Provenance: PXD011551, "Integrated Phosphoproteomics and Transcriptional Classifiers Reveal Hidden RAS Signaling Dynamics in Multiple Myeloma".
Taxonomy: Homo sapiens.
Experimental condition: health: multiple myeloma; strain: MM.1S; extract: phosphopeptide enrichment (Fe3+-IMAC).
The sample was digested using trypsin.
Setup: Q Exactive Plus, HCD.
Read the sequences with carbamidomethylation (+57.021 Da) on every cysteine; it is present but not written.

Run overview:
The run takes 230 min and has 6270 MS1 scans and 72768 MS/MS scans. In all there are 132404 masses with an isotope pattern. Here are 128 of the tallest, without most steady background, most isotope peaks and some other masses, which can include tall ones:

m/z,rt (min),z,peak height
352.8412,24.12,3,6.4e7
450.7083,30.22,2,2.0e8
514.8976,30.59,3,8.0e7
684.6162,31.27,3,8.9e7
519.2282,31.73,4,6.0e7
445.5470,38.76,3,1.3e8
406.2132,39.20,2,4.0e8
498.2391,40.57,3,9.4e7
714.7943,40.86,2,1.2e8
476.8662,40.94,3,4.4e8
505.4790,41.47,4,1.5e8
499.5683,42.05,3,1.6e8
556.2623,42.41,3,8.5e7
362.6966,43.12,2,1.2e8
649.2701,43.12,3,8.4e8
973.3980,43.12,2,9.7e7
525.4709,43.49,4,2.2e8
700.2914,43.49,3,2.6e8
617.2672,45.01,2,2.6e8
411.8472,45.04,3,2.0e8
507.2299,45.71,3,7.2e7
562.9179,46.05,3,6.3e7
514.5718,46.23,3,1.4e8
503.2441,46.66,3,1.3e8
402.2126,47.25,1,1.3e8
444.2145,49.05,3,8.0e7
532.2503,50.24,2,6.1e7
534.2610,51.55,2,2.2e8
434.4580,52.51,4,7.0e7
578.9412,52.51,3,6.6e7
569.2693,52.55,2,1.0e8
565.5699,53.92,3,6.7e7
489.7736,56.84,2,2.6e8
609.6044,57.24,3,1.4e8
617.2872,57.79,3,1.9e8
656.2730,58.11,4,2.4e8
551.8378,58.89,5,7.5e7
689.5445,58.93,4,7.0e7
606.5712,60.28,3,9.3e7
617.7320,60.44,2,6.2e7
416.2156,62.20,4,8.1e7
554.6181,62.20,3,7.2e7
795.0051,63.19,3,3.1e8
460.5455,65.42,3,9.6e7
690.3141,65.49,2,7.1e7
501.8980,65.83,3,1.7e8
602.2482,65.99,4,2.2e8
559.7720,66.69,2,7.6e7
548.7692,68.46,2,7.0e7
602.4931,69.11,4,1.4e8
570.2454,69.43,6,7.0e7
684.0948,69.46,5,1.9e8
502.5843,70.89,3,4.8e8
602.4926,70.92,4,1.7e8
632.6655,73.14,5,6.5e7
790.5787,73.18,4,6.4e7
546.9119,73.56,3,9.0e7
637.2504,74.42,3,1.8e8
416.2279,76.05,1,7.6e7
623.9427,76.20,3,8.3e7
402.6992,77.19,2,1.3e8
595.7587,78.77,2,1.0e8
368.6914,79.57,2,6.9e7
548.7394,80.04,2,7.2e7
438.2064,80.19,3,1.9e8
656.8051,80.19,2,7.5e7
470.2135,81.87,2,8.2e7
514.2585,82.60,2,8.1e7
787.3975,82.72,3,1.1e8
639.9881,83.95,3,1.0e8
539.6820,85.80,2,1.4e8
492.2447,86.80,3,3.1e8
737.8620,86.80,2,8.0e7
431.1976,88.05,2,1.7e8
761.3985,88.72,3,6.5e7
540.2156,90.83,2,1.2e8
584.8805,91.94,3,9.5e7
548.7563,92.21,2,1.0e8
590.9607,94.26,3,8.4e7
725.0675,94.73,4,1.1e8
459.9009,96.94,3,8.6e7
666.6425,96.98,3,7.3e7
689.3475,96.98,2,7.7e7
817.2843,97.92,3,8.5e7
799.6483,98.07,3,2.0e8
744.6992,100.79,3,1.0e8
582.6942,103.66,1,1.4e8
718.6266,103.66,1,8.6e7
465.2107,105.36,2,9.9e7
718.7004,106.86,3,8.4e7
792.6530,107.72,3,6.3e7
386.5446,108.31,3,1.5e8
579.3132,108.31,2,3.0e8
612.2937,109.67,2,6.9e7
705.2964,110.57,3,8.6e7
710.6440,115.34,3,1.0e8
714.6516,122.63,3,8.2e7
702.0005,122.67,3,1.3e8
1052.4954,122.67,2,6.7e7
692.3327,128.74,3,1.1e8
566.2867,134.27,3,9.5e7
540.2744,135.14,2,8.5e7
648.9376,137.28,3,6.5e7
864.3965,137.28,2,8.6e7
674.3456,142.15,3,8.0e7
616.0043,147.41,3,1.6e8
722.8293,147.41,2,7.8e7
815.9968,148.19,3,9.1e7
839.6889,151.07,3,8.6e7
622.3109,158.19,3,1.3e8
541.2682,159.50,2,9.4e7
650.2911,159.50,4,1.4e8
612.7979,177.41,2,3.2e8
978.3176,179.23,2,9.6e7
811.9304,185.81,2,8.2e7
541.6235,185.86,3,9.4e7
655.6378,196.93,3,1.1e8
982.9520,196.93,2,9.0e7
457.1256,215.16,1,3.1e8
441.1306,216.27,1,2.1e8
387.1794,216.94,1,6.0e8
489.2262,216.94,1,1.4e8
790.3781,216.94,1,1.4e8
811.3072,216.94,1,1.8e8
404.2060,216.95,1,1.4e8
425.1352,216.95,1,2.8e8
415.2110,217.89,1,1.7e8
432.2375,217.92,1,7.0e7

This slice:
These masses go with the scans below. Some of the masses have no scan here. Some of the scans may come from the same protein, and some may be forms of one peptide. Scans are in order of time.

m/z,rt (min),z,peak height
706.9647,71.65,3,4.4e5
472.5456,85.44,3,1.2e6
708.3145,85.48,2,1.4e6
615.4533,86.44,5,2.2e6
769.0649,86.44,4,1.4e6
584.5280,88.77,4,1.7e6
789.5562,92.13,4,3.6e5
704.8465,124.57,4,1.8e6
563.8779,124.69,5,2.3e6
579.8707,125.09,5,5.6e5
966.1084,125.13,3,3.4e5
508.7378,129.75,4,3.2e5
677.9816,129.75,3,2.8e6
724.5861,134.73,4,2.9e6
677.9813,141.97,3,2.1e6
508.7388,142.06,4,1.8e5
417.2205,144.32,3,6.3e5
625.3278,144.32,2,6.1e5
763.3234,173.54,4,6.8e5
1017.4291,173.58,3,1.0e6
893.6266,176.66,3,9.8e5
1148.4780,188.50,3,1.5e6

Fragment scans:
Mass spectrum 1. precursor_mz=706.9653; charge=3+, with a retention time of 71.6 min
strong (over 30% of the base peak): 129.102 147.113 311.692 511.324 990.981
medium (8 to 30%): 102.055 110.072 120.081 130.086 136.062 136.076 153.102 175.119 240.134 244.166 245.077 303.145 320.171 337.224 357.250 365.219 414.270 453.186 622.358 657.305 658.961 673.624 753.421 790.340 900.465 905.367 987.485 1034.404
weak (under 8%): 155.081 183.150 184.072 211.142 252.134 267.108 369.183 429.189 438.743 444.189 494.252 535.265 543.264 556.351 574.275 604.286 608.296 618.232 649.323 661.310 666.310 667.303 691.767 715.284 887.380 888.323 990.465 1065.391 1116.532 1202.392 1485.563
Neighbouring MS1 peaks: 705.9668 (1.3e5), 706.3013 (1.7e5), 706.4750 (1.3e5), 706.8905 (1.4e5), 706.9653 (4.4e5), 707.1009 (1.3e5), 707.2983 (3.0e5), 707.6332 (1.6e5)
Peptide matches:
  YRSQS(ph)GEDESM(ox)NQPGPIK (confidence 0.90)
  YRS(ph)QSGEDESM(ox)NQPGPIK (confidence 0.05)
Too few site-determining ions to place the modification firmly.
Peak annotations for the leading candidate:
102.055	Imm-E
129.102	y1-H2O+
130.086	y1-NH3+
136.076	Imm-Y
147.113	y1+
155.081	int(PG)
183.150	int(PI-CO)
211.142	int(PI)
245.077	int(ED)
252.134	int(PGP)
303.145	b2-NH3+
320.171	b2+
357.250	y3+
365.219	int(PGPI)
414.270	y4+
453.186	b8-H3PO4++
494.252	y9++
511.324	y5+
535.265	b4+
604.286	b5-H3PO4+
622.358	y6-NH3+
661.310	b6-H3PO4+
691.767	b12-H3PO4++
753.421	y7+
790.340	b7-H3PO4+
888.323	b7+
900.465	y8+
905.367	b8-H3PO4+
987.485	y9+
1034.404	b9-H3PO4+
1116.532	y10+
1202.392	b10-NH3+

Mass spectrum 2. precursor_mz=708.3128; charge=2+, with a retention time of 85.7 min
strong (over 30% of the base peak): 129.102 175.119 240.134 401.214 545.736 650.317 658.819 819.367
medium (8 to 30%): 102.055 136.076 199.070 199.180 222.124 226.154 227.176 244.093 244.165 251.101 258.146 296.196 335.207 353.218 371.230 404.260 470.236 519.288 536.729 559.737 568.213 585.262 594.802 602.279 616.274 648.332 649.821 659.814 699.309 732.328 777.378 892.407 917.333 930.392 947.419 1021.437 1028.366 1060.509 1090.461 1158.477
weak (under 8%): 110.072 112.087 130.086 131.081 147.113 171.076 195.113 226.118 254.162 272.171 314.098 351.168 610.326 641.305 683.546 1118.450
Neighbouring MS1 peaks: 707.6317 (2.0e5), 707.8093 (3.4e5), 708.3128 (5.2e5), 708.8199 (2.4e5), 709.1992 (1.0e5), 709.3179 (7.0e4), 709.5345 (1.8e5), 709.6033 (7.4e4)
Peptide matches:
  EKLQSFDS(ph)PER (confidence 0.99)
Peak annotations:
102.055	a1+
112.087	Imm-R-NH3
175.119	y1+
240.134	b2-H2O+
258.146	b2+
353.218	b3-H2O+
371.230	b3+
401.214	y3+
470.236	y4-H3PO4+
568.213	y4+
585.262	y5-H3PO4+
594.802	y10-H3PO4++
699.309	precursor-H2O++
732.328	y6-H3PO4+
819.367	y7-H3PO4+
917.333	y7+
947.419	y8-H3PO4+
1028.366	y8-NH3+
1060.509	y9-H3PO4+
1158.477	y9+

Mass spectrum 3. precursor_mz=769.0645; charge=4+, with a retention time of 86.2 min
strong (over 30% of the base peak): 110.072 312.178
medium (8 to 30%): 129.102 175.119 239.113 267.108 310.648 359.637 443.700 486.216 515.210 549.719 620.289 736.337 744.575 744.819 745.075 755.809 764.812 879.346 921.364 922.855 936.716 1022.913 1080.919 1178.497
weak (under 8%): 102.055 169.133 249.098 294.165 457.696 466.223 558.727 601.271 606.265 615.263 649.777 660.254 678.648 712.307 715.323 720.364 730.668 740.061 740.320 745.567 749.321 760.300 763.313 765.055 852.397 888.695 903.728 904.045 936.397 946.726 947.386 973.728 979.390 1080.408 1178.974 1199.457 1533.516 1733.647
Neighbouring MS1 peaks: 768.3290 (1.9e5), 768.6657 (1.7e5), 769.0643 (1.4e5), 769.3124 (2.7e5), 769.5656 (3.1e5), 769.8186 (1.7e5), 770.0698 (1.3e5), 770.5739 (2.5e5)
Peptide matches:
  HEAGRS(ph)PVDSLSSCSSSYDGSDREDHR (confidence 0.99)
Peak annotations:
102.055	Imm-E
110.072	Imm-H
175.119	y1+
239.113	a2+
249.098	b2-H2O+
267.108	b2+
294.165	y2-H2O+
310.648	b6-H3PO4++
312.178	y2+
359.637	b6++
457.696	b8++
466.223	b9-H3PO4++
486.216	y8++
515.210	b9++
549.719	b10-H2O++
558.727	b10++
606.265	b11-H2O++
615.263	b11++
620.289	b6-H3PO4+
649.777	b12-H2O++
660.254	y11-NH3++
744.575	precursor-H3PO4++++
744.819	precursor-H3PO4++++ M+1
745.075	precursor-H3PO4++++ M+2
755.809	y13++
764.812	precursor-NH3++++
879.346	y15++
921.364	b25+++
922.855	y16++
979.390	y17++
1022.913	y18++
1080.408	b20++
1080.919	b20++ M+1
1178.497	y21++

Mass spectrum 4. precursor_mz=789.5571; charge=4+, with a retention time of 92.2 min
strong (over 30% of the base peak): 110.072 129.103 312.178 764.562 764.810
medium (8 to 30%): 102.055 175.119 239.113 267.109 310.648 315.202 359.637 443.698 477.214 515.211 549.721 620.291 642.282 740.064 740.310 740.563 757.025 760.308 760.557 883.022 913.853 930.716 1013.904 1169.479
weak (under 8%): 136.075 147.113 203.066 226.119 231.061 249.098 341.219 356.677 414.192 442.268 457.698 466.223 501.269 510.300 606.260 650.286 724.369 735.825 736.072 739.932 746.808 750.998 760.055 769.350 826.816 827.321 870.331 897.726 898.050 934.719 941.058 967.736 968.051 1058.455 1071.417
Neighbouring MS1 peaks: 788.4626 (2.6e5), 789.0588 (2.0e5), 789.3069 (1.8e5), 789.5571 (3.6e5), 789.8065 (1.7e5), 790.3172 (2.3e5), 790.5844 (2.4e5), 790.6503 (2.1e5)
Peptide matches:
  HEAGRS(ph)PVDSLSSCSSSYDGS(ph)DREDHR via the M+2 peak (confidence 0.80)
  HEAGRS(ph)PVDSLSSCS(ph)SSYDGSDREDHR via the M+2 peak (confidence 0.05)
  HEAGRS(ph)PVDSLSSCSS(ph)SYDGSDREDHR via the M+2 peak (confidence 0.05)
Too few site-determining ions to place the modification firmly.
Peak annotations for the leading candidate:
102.055	Imm-E
110.072	Imm-H
136.075	Imm-Y
175.119	y1+
203.066	int(DS)
239.113	a2+
249.098	b2-H2O+
267.109	b2+
310.648	b6-H3PO4++
312.178	y2+
356.677	y5++
359.637	b6++
414.192	y6++
457.698	b8++
466.223	b9-H3PO4++
477.214	y8-H3PO4++
515.211	b9++
549.721	b10-H2O++
606.260	b11-H2O++
620.291	b6-H3PO4+
746.808	y13-H3PO4++
764.562	precursor-H3PO4++++
764.810	precursor-H3PO4++++ M+1
826.816	y14-H3PO4++
827.321	y14-H3PO4++ M+1
870.331	y15-H3PO4++
913.853	y16-H3PO4++
1013.904	y18-H3PO4++
1071.417	b20-H2O++
1169.479	y21-H3PO4++

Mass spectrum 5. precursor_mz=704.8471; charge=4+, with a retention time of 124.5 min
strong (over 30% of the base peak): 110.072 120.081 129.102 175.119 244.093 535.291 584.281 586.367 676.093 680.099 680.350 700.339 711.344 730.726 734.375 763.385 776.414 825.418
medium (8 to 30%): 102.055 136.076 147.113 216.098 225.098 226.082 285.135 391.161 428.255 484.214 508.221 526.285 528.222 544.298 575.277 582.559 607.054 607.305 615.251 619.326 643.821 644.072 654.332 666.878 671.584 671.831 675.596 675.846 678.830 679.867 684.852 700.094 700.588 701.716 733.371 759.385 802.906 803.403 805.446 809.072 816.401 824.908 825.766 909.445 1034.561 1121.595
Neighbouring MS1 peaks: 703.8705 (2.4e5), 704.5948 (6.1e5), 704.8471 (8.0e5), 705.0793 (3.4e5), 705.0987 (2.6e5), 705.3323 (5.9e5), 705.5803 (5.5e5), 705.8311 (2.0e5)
Peptide matches:
  NEFHSPIGLTRPSPDERES(ph)PSVKR via the M+1 peak (confidence 0.90)
Peak annotations:
102.055	Imm-E
110.072	Imm-H
120.081	Imm-F
175.119	y1+
216.098	a2+
225.098	int(HS)
226.082	b2-H2O+
244.093	b2+
285.135	int(FH)
391.161	b3+
528.222	b4+
535.291	y9-H3PO4++
575.277	y9-H2O++
584.281	y9++
586.367	y5+
607.054	y21++++
607.305	y21++++ M+1
615.251	b5+
643.821	y22++++
644.072	y22++++ M+1
680.099	precursor-H3PO4++++
680.350	precursor-H3PO4++++ M+1
684.852	y12-H3PO4++
700.094	precursor-H2O++++
700.339	precursor-NH3++++
700.588	precursor-NH3++++ M+1
733.371	y13-H3PO4++
734.375	y19+++
763.385	y20+++
809.072	y21+++
816.401	b15-NH3++
824.908	b15++

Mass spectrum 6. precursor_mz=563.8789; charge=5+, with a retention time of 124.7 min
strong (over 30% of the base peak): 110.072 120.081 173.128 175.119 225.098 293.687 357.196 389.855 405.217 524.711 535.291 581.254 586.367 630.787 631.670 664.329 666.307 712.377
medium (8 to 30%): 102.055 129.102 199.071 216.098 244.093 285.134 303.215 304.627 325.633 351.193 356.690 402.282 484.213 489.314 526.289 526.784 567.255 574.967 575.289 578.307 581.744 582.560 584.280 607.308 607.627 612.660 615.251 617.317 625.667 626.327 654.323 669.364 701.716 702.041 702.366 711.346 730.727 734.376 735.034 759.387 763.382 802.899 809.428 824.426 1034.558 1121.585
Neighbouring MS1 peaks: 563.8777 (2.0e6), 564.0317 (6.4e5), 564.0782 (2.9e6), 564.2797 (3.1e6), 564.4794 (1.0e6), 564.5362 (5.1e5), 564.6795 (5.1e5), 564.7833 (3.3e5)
Peptide matches:
  NEFHSPIGLTRPSPDERES(ph)PSVKR (confidence 0.90)
Peak annotations:
102.055	Imm-E
110.072	Imm-H
120.081	Imm-F
175.119	y1+
216.098	a2+
244.093	b2+
293.687	y5++
303.215	y2+
389.855	y9+++
402.282	y3+
489.314	y4+
535.291	y9-H3PO4++
584.280	y9++
586.367	y5+
607.627	y15+++
615.251	b5+
664.329	y17+++
734.376	y19+++
763.382	y20+++

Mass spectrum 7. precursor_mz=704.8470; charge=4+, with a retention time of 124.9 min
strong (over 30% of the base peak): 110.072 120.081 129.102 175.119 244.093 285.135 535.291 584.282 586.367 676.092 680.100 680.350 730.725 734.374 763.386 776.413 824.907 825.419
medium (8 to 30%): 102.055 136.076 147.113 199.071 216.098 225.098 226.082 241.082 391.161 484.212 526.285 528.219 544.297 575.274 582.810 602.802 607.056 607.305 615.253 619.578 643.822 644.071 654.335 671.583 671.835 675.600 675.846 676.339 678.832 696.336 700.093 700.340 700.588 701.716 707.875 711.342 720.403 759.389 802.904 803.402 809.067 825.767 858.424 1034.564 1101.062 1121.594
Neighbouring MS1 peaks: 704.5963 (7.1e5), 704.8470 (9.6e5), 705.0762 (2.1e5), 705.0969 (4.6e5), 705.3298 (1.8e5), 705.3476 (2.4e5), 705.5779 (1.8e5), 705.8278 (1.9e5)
Peptide matches:
  NEFHSPIGLTRPSPDERES(ph)PSVKR via the M+1 peak (confidence 0.90)
Peak annotations:
102.055	Imm-E
110.072	Imm-H
120.081	Imm-F
175.119	y1+
216.098	a2+
225.098	int(HS)
226.082	b2-H2O+
244.093	b2+
285.135	int(FH)
391.161	b3+
528.219	b4+
535.291	y9-H3PO4++
575.274	y9-H2O++
584.282	y9++
586.367	y5+
607.056	y21++++
607.305	y21++++ M+1
615.253	b5+
643.822	y22++++
644.071	y22++++ M+1
680.100	precursor-H3PO4++++
680.350	precursor-H3PO4++++ M+1
700.093	precursor-H2O++++
700.340	precursor-NH3++++
700.588	precursor-NH3++++ M+1
734.374	y19+++
763.386	y20+++
809.067	y21+++
824.907	b15++
1101.062	y19++

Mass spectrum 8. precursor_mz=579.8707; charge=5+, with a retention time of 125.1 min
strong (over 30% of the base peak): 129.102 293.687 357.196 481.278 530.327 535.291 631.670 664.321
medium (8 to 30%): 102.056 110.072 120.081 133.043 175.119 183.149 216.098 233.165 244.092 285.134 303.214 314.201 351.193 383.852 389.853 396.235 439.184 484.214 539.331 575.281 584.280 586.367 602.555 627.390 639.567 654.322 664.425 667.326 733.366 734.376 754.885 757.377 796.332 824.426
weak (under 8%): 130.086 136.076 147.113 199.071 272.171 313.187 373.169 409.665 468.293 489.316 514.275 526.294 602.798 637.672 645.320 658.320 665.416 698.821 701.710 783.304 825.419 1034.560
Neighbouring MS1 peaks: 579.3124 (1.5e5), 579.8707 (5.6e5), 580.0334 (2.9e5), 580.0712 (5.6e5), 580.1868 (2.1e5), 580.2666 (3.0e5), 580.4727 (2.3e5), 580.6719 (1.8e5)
Compared with scan 6, this peptide measures about 79.96 Da heavier. Shared peaks include scan 6's y2+, y4+, y5+, y5++, y9++, y9+++, y17+++ and y19+++.
Peptide matches:
  NEFHS(ph)PIGLTRPSPDERES(ph)PSVKR (confidence 0.85)
Peak annotations:
102.056	Imm-E
110.072	Imm-H
120.081	Imm-F
175.119	y1+
216.098	a2+
244.092	b2+
293.687	y5++
303.214	y2+
389.853	y9+++
468.293	int(LTRP)
489.316	y4+
535.291	y9-H3PO4++
575.281	y9-H2O++
584.280	y9++
586.367	y5+
645.320	y16+++
664.321	y17+++
733.366	y13-H3PO4++
734.376	y19+++

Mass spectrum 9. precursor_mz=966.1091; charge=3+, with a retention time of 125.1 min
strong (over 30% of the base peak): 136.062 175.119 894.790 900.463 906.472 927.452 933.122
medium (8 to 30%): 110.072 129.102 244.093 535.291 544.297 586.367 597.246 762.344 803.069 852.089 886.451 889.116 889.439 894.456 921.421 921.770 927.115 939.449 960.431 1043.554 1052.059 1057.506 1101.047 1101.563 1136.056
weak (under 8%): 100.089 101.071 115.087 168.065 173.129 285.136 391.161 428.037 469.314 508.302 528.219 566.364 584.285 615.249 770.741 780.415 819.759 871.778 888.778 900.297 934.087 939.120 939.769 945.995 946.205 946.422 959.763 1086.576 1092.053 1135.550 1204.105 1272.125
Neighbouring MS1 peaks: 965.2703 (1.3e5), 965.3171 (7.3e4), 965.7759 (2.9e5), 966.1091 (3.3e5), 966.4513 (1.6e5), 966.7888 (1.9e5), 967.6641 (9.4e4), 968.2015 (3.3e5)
Peptide matches:
  NEFHSPIGLTRPS(ph)PDERES(ph)PSVKR via the M+1 peak (confidence 0.45)
  NEFHS(ph)PIGLTRPSPDERES(ph)PSVKR via the M+1 peak (confidence 0.25)
  NEFHSPIGLT(ph)RPSPDERES(ph)PSVKR via the M+1 peak (confidence 0.05)
  NEFHS(ph)PIGLTRPS(ph)PDERESPSVKR via the M+1 peak (confidence 0.05)
Too few site-determining ions to place the modification firmly.
Peak annotations for the leading candidate:
110.072	Imm-H
175.119	y1+
244.093	b2+
391.161	b3+
528.219	b4+
535.291	y9-H3PO4++
584.285	y9++
586.367	y5+
597.246	b5-H2O+
615.249	b5+
933.122	precursor-H3PO4+++
1092.053	y19-H3PO4++
1204.105	y21-H3PO4++

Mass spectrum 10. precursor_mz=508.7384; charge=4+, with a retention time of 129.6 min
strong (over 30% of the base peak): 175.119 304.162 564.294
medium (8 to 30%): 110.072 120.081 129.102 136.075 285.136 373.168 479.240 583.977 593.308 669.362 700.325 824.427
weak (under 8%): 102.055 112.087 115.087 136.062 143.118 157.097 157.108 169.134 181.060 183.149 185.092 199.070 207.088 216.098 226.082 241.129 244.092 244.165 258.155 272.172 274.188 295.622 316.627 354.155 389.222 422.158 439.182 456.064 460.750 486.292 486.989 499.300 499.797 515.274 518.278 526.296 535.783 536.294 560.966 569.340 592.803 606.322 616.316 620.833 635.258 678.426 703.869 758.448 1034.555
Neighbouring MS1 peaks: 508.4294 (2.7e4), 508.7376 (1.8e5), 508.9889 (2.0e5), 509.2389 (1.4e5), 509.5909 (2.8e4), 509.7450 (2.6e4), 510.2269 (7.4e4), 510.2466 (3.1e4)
Peptide matches:
  NEFHS(ph)PIGLTRPSPDER (confidence 0.99)
Peak annotations:
102.055	Imm-E
110.072	Imm-H
112.087	Imm-R-NH3
120.081	Imm-F
157.097	int(PS-CO)
157.108	y1-H2O+
175.119	y1+
185.092	int(PS)
216.098	a2+
226.082	b2-H2O+
244.092	b2+
258.155	int(TR)
285.136	int(FH)
304.162	y2+
479.240	y8++
535.783	y9++
564.294	y10++
620.833	y11++
669.362	y12++
700.325	y6+
703.869	y13-H3PO4++

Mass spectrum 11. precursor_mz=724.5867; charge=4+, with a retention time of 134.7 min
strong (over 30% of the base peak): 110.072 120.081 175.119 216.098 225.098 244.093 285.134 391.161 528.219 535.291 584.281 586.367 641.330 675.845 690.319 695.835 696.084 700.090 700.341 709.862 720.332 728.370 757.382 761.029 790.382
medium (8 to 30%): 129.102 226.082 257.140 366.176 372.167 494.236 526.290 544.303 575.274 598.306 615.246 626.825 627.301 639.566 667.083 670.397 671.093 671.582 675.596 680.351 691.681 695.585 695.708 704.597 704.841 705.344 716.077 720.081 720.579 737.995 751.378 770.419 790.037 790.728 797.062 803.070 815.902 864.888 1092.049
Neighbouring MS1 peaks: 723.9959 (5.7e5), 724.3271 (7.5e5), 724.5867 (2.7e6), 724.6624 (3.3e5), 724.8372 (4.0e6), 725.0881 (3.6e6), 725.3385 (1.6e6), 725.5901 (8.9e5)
The same neutral mass as scan 8, in a different charge state, but 10 min later. A modification may sit on another residue here, which would move the fragments between the two sites. The peaks in common include scan 8's b2+, y1+, y5+ and y9++.
Peptide matches:
  NEFHSPIGLTRPS(ph)PDERES(ph)PSVKR (confidence 0.85)
Peak annotations:
110.072	Imm-H
120.081	Imm-F
175.119	y1+
216.098	a2+
225.098	int(HS)
226.082	b2-H2O+
244.093	b2+
257.140	int(FH-CO)
285.134	int(FH)
372.167	int(FHS)
391.161	b3+
528.219	b4+
535.291	y9-H3PO4++
575.274	y9-H2O++
584.281	y9++
586.367	y5+
615.246	b5+
626.825	b11++
641.330	y11-H3PO4++
690.319	y11++
700.090	precursor-H3PO4++++
700.341	precursor-H3PO4++++ M+1
709.862	b13-H3PO4++
720.081	precursor-H2O++++
720.332	precursor-NH3++++
720.579	precursor-NH3++++ M+1
761.029	y19+++
790.037	y20+++
815.902	b15-H3PO4++
864.888	b15++
1092.049	y19-H3PO4++

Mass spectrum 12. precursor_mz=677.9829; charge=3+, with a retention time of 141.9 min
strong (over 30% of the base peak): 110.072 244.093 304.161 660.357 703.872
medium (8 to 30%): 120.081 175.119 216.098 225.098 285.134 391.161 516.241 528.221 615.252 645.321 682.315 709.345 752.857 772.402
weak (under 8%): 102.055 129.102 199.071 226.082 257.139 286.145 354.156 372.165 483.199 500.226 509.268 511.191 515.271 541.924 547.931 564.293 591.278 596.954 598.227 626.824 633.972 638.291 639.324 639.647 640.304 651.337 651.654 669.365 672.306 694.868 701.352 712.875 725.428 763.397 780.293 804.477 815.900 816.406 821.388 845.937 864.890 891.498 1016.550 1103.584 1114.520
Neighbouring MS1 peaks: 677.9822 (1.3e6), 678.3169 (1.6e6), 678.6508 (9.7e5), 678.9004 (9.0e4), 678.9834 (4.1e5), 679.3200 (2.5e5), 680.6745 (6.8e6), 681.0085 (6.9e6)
The same neutral mass as scan 10, at another charge, but 12 min later. A modification may sit on another residue here, which would move the fragments between the two sites. Recurring here: scan 10's b2+, y1+ and y2+.
Peptide matches:
  NEFHSPIGLTRPS(ph)PDER (confidence 0.99)
Peak annotations:
102.055	Imm-E
110.072	Imm-H
120.081	Imm-F
175.119	y1+
216.098	a2+
225.098	int(HS)
226.082	b2-H2O+
244.093	b2+
257.139	int(FH-CO)
285.134	int(FH)
304.161	y2+
354.156	int(FHS-H2O)
372.165	int(FHS)
391.161	b3+
500.226	a4+
511.191	b4-NH3+
516.241	y4+
528.221	b4+
547.931	y14+++
596.954	y15+++
598.227	b5-NH3+
615.252	b5+
626.824	b11++
645.321	precursor-H3PO4+++
660.357	y12-H3PO4++
672.306	precursor-NH3+++
682.315	y6-H3PO4+
703.872	y13-H3PO4++
709.345	y12++
752.857	y13++
772.402	y14-H3PO4++
780.293	y6+
815.900	b15-H3PO4++
816.406	b15-H3PO4++ M+1
821.388	y14++
845.937	y15-H3PO4++
864.890	b15++

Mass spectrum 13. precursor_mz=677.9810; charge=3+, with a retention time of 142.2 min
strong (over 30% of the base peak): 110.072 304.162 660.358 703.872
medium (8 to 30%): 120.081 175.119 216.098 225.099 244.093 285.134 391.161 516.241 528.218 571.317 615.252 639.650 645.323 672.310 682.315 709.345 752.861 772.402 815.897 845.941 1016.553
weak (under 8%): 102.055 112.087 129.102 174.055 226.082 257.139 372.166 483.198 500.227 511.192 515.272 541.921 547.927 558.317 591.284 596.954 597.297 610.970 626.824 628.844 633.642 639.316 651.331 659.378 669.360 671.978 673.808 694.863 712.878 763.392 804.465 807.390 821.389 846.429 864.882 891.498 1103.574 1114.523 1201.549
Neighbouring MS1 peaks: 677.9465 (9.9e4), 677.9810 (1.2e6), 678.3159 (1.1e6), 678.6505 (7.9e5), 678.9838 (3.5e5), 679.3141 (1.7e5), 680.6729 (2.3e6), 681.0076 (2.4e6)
Same neutral mass as scan 10, at another charge, but 13 min later. A modification may sit on another residue here, which would move the fragments between the two sites. Shared peaks include scan 10's b2+, y1+ and y2+.
Peptide matches:
  NEFHSPIGLTRPS(ph)PDER (confidence 0.98)
Peak annotations:
102.055	Imm-E
110.072	Imm-H
112.087	Imm-R-NH3
120.081	Imm-F
175.119	y1+
216.098	a2+
225.099	int(HS)
226.082	b2-H2O+
244.093	b2+
257.139	int(FH-CO)
285.134	int(FH)
304.162	y2+
372.166	int(FHS)
391.161	b3+
500.227	a4+
511.192	b4-NH3+
516.241	y4+
528.218	b4+
547.927	y14+++
596.954	y15+++
615.252	b5+
626.824	b11++
645.323	precursor-H3PO4+++
660.358	y12-H3PO4++
671.978	precursor-H2O+++
672.310	precursor-NH3+++
682.315	y6-H3PO4+
703.872	y13-H3PO4++
709.345	y12++
752.861	y13++
772.402	y14-H3PO4++
815.897	b15-H3PO4++
821.389	y14++
845.941	y15-H3PO4++
864.882	b15++

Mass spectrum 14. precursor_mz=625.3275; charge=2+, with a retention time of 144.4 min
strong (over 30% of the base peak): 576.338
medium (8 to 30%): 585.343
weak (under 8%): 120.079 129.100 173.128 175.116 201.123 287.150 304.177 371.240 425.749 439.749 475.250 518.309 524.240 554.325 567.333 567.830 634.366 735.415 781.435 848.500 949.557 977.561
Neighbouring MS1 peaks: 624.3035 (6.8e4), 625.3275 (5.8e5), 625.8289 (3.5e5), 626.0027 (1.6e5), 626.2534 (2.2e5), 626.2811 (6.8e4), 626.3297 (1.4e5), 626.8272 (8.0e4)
Peptide matches:
  FRLTPPS(ph)PVR (confidence 0.99)
Peak annotations:
120.079	Imm-F
175.116	y1+
287.150	b2-NH3+
304.177	b2+
371.240	y3+
439.749	b8-H3PO4++
518.309	b4+
576.338	precursor-H3PO4++
634.366	y6-H3PO4+
735.415	y7-H3PO4+
781.435	b7-H3PO4+
848.500	y8-H3PO4+
977.561	b9-H3PO4+

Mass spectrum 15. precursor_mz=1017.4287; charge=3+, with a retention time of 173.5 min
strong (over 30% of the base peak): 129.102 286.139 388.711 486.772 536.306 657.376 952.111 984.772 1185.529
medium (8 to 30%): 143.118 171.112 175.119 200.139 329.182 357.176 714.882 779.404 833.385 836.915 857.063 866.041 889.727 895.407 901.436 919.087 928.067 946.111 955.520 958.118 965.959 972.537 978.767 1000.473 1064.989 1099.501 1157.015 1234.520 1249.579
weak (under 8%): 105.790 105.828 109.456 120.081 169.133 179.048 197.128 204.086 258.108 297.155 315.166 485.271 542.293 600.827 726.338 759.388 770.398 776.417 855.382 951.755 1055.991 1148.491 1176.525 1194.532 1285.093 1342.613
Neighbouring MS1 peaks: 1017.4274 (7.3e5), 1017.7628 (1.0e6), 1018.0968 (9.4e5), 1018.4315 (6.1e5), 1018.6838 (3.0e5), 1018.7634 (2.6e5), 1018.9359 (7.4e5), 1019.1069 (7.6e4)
Peptide matches:
  VADAKGDS(ph)ES(ph)EEDEDLEVPVPSRFNR (confidence 0.99)
Peak annotations:
120.081	Imm-F
143.118	a2+
169.133	int(VP-CO)
171.112	b2+
175.119	y1+
197.128	int(VP)
200.139	int(AK)
258.108	int(ADA)
286.139	b3+
315.166	int(DAK)
329.182	a4+
357.176	b4+
388.711	y6++
485.271	b5+
486.772	y8++
536.306	y9++
542.293	b6+
600.827	y10++
657.376	y11++
714.882	y12++
726.338	b8-H3PO4+
759.388	y6-NH3+
770.398	y13-H2O++
776.417	y6+
779.404	y13++
836.915	y14++
855.382	b9-H3PO4+
901.436	y15++
965.959	y16++
972.537	y8+
984.772	precursor-H3PO4+++
1000.473	y17-H3PO4++
1064.989	y18-H3PO4++
1148.491	y19-H3PO4++
1234.520	y21-H3PO4++

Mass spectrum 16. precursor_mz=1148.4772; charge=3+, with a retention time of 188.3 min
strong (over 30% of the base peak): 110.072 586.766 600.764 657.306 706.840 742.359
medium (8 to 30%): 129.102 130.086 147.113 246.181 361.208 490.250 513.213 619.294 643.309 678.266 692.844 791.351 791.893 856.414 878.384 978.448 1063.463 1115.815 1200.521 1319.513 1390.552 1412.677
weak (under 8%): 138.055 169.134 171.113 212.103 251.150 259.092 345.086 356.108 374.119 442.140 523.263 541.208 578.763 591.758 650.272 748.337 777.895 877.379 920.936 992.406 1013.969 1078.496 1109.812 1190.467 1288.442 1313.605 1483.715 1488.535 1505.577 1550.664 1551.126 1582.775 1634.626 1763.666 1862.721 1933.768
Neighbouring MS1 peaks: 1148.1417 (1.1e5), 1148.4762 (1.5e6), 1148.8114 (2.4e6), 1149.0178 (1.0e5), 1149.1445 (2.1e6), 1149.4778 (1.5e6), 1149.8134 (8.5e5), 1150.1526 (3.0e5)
Peptide matches: no confident match

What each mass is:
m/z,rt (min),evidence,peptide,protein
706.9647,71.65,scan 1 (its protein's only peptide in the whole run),YRSQS(ph)GEDESM(ox)NQPGPIK (site uncertain),PEX1 (rests on one peptide)
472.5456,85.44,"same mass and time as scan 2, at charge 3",EKLQSFDS(ph)PER,RBM6
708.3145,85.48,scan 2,EKLQSFDS(ph)PER,RBM6
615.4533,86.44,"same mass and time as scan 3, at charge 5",HEAGRS(ph)PVDSLSSCSSSYDGSDREDHR,MEF2C
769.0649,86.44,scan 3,HEAGRS(ph)PVDSLSSCSSSYDGSDREDHR,MEF2C
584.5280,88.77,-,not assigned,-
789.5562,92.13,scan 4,HEAGRS(ph)PVDSLSSCSSSYDGS(ph)DREDHR via the M+2 peak (site uncertain),MEF2C
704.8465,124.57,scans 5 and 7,NEFHSPIGLTRPSPDERES(ph)PSVKR via the M+1 peak,MEF2C
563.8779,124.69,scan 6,NEFHSPIGLTRPSPDERES(ph)PSVKR,MEF2C
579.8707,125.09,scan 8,NEFHS(ph)PIGLTRPSPDERES(ph)PSVKR,MEF2C
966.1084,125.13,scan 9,NEFHSPIGLTRPS(ph)PDERES(ph)PSVKR via the M+1 peak (site uncertain),MEF2C
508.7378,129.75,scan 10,NEFHS(ph)PIGLTRPSPDER,MEF2C
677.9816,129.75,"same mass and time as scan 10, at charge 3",NEFHS(ph)PIGLTRPSPDER,MEF2C
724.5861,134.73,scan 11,NEFHSPIGLTRPS(ph)PDERES(ph)PSVKR,MEF2C
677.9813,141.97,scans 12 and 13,NEFHSPIGLTRPS(ph)PDER,MEF2C
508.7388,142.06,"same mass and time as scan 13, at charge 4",NEFHSPIGLTRPS(ph)PDER,MEF2C
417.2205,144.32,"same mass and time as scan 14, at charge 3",FRLTPPS(ph)PVR,PPP1R35
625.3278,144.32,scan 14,FRLTPPS(ph)PVR,PPP1R35
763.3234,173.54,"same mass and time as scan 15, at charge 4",VADAKGDS(ph)ES(ph)EEDEDLEVPVPSRFNR,PRKAR2A
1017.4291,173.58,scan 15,VADAKGDS(ph)ES(ph)EEDEDLEVPVPSRFNR,PRKAR2A
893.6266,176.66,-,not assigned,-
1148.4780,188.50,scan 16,not assigned,-

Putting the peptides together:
- Scans 3, 4, 5, 6, 7, 8, 9, 10, 11, 12 and 13: 3 peptides of Myocyte-specific enhancer factor 2C (MEF2C, Q06413). These scans cover residues 414-464 of its 473 residues.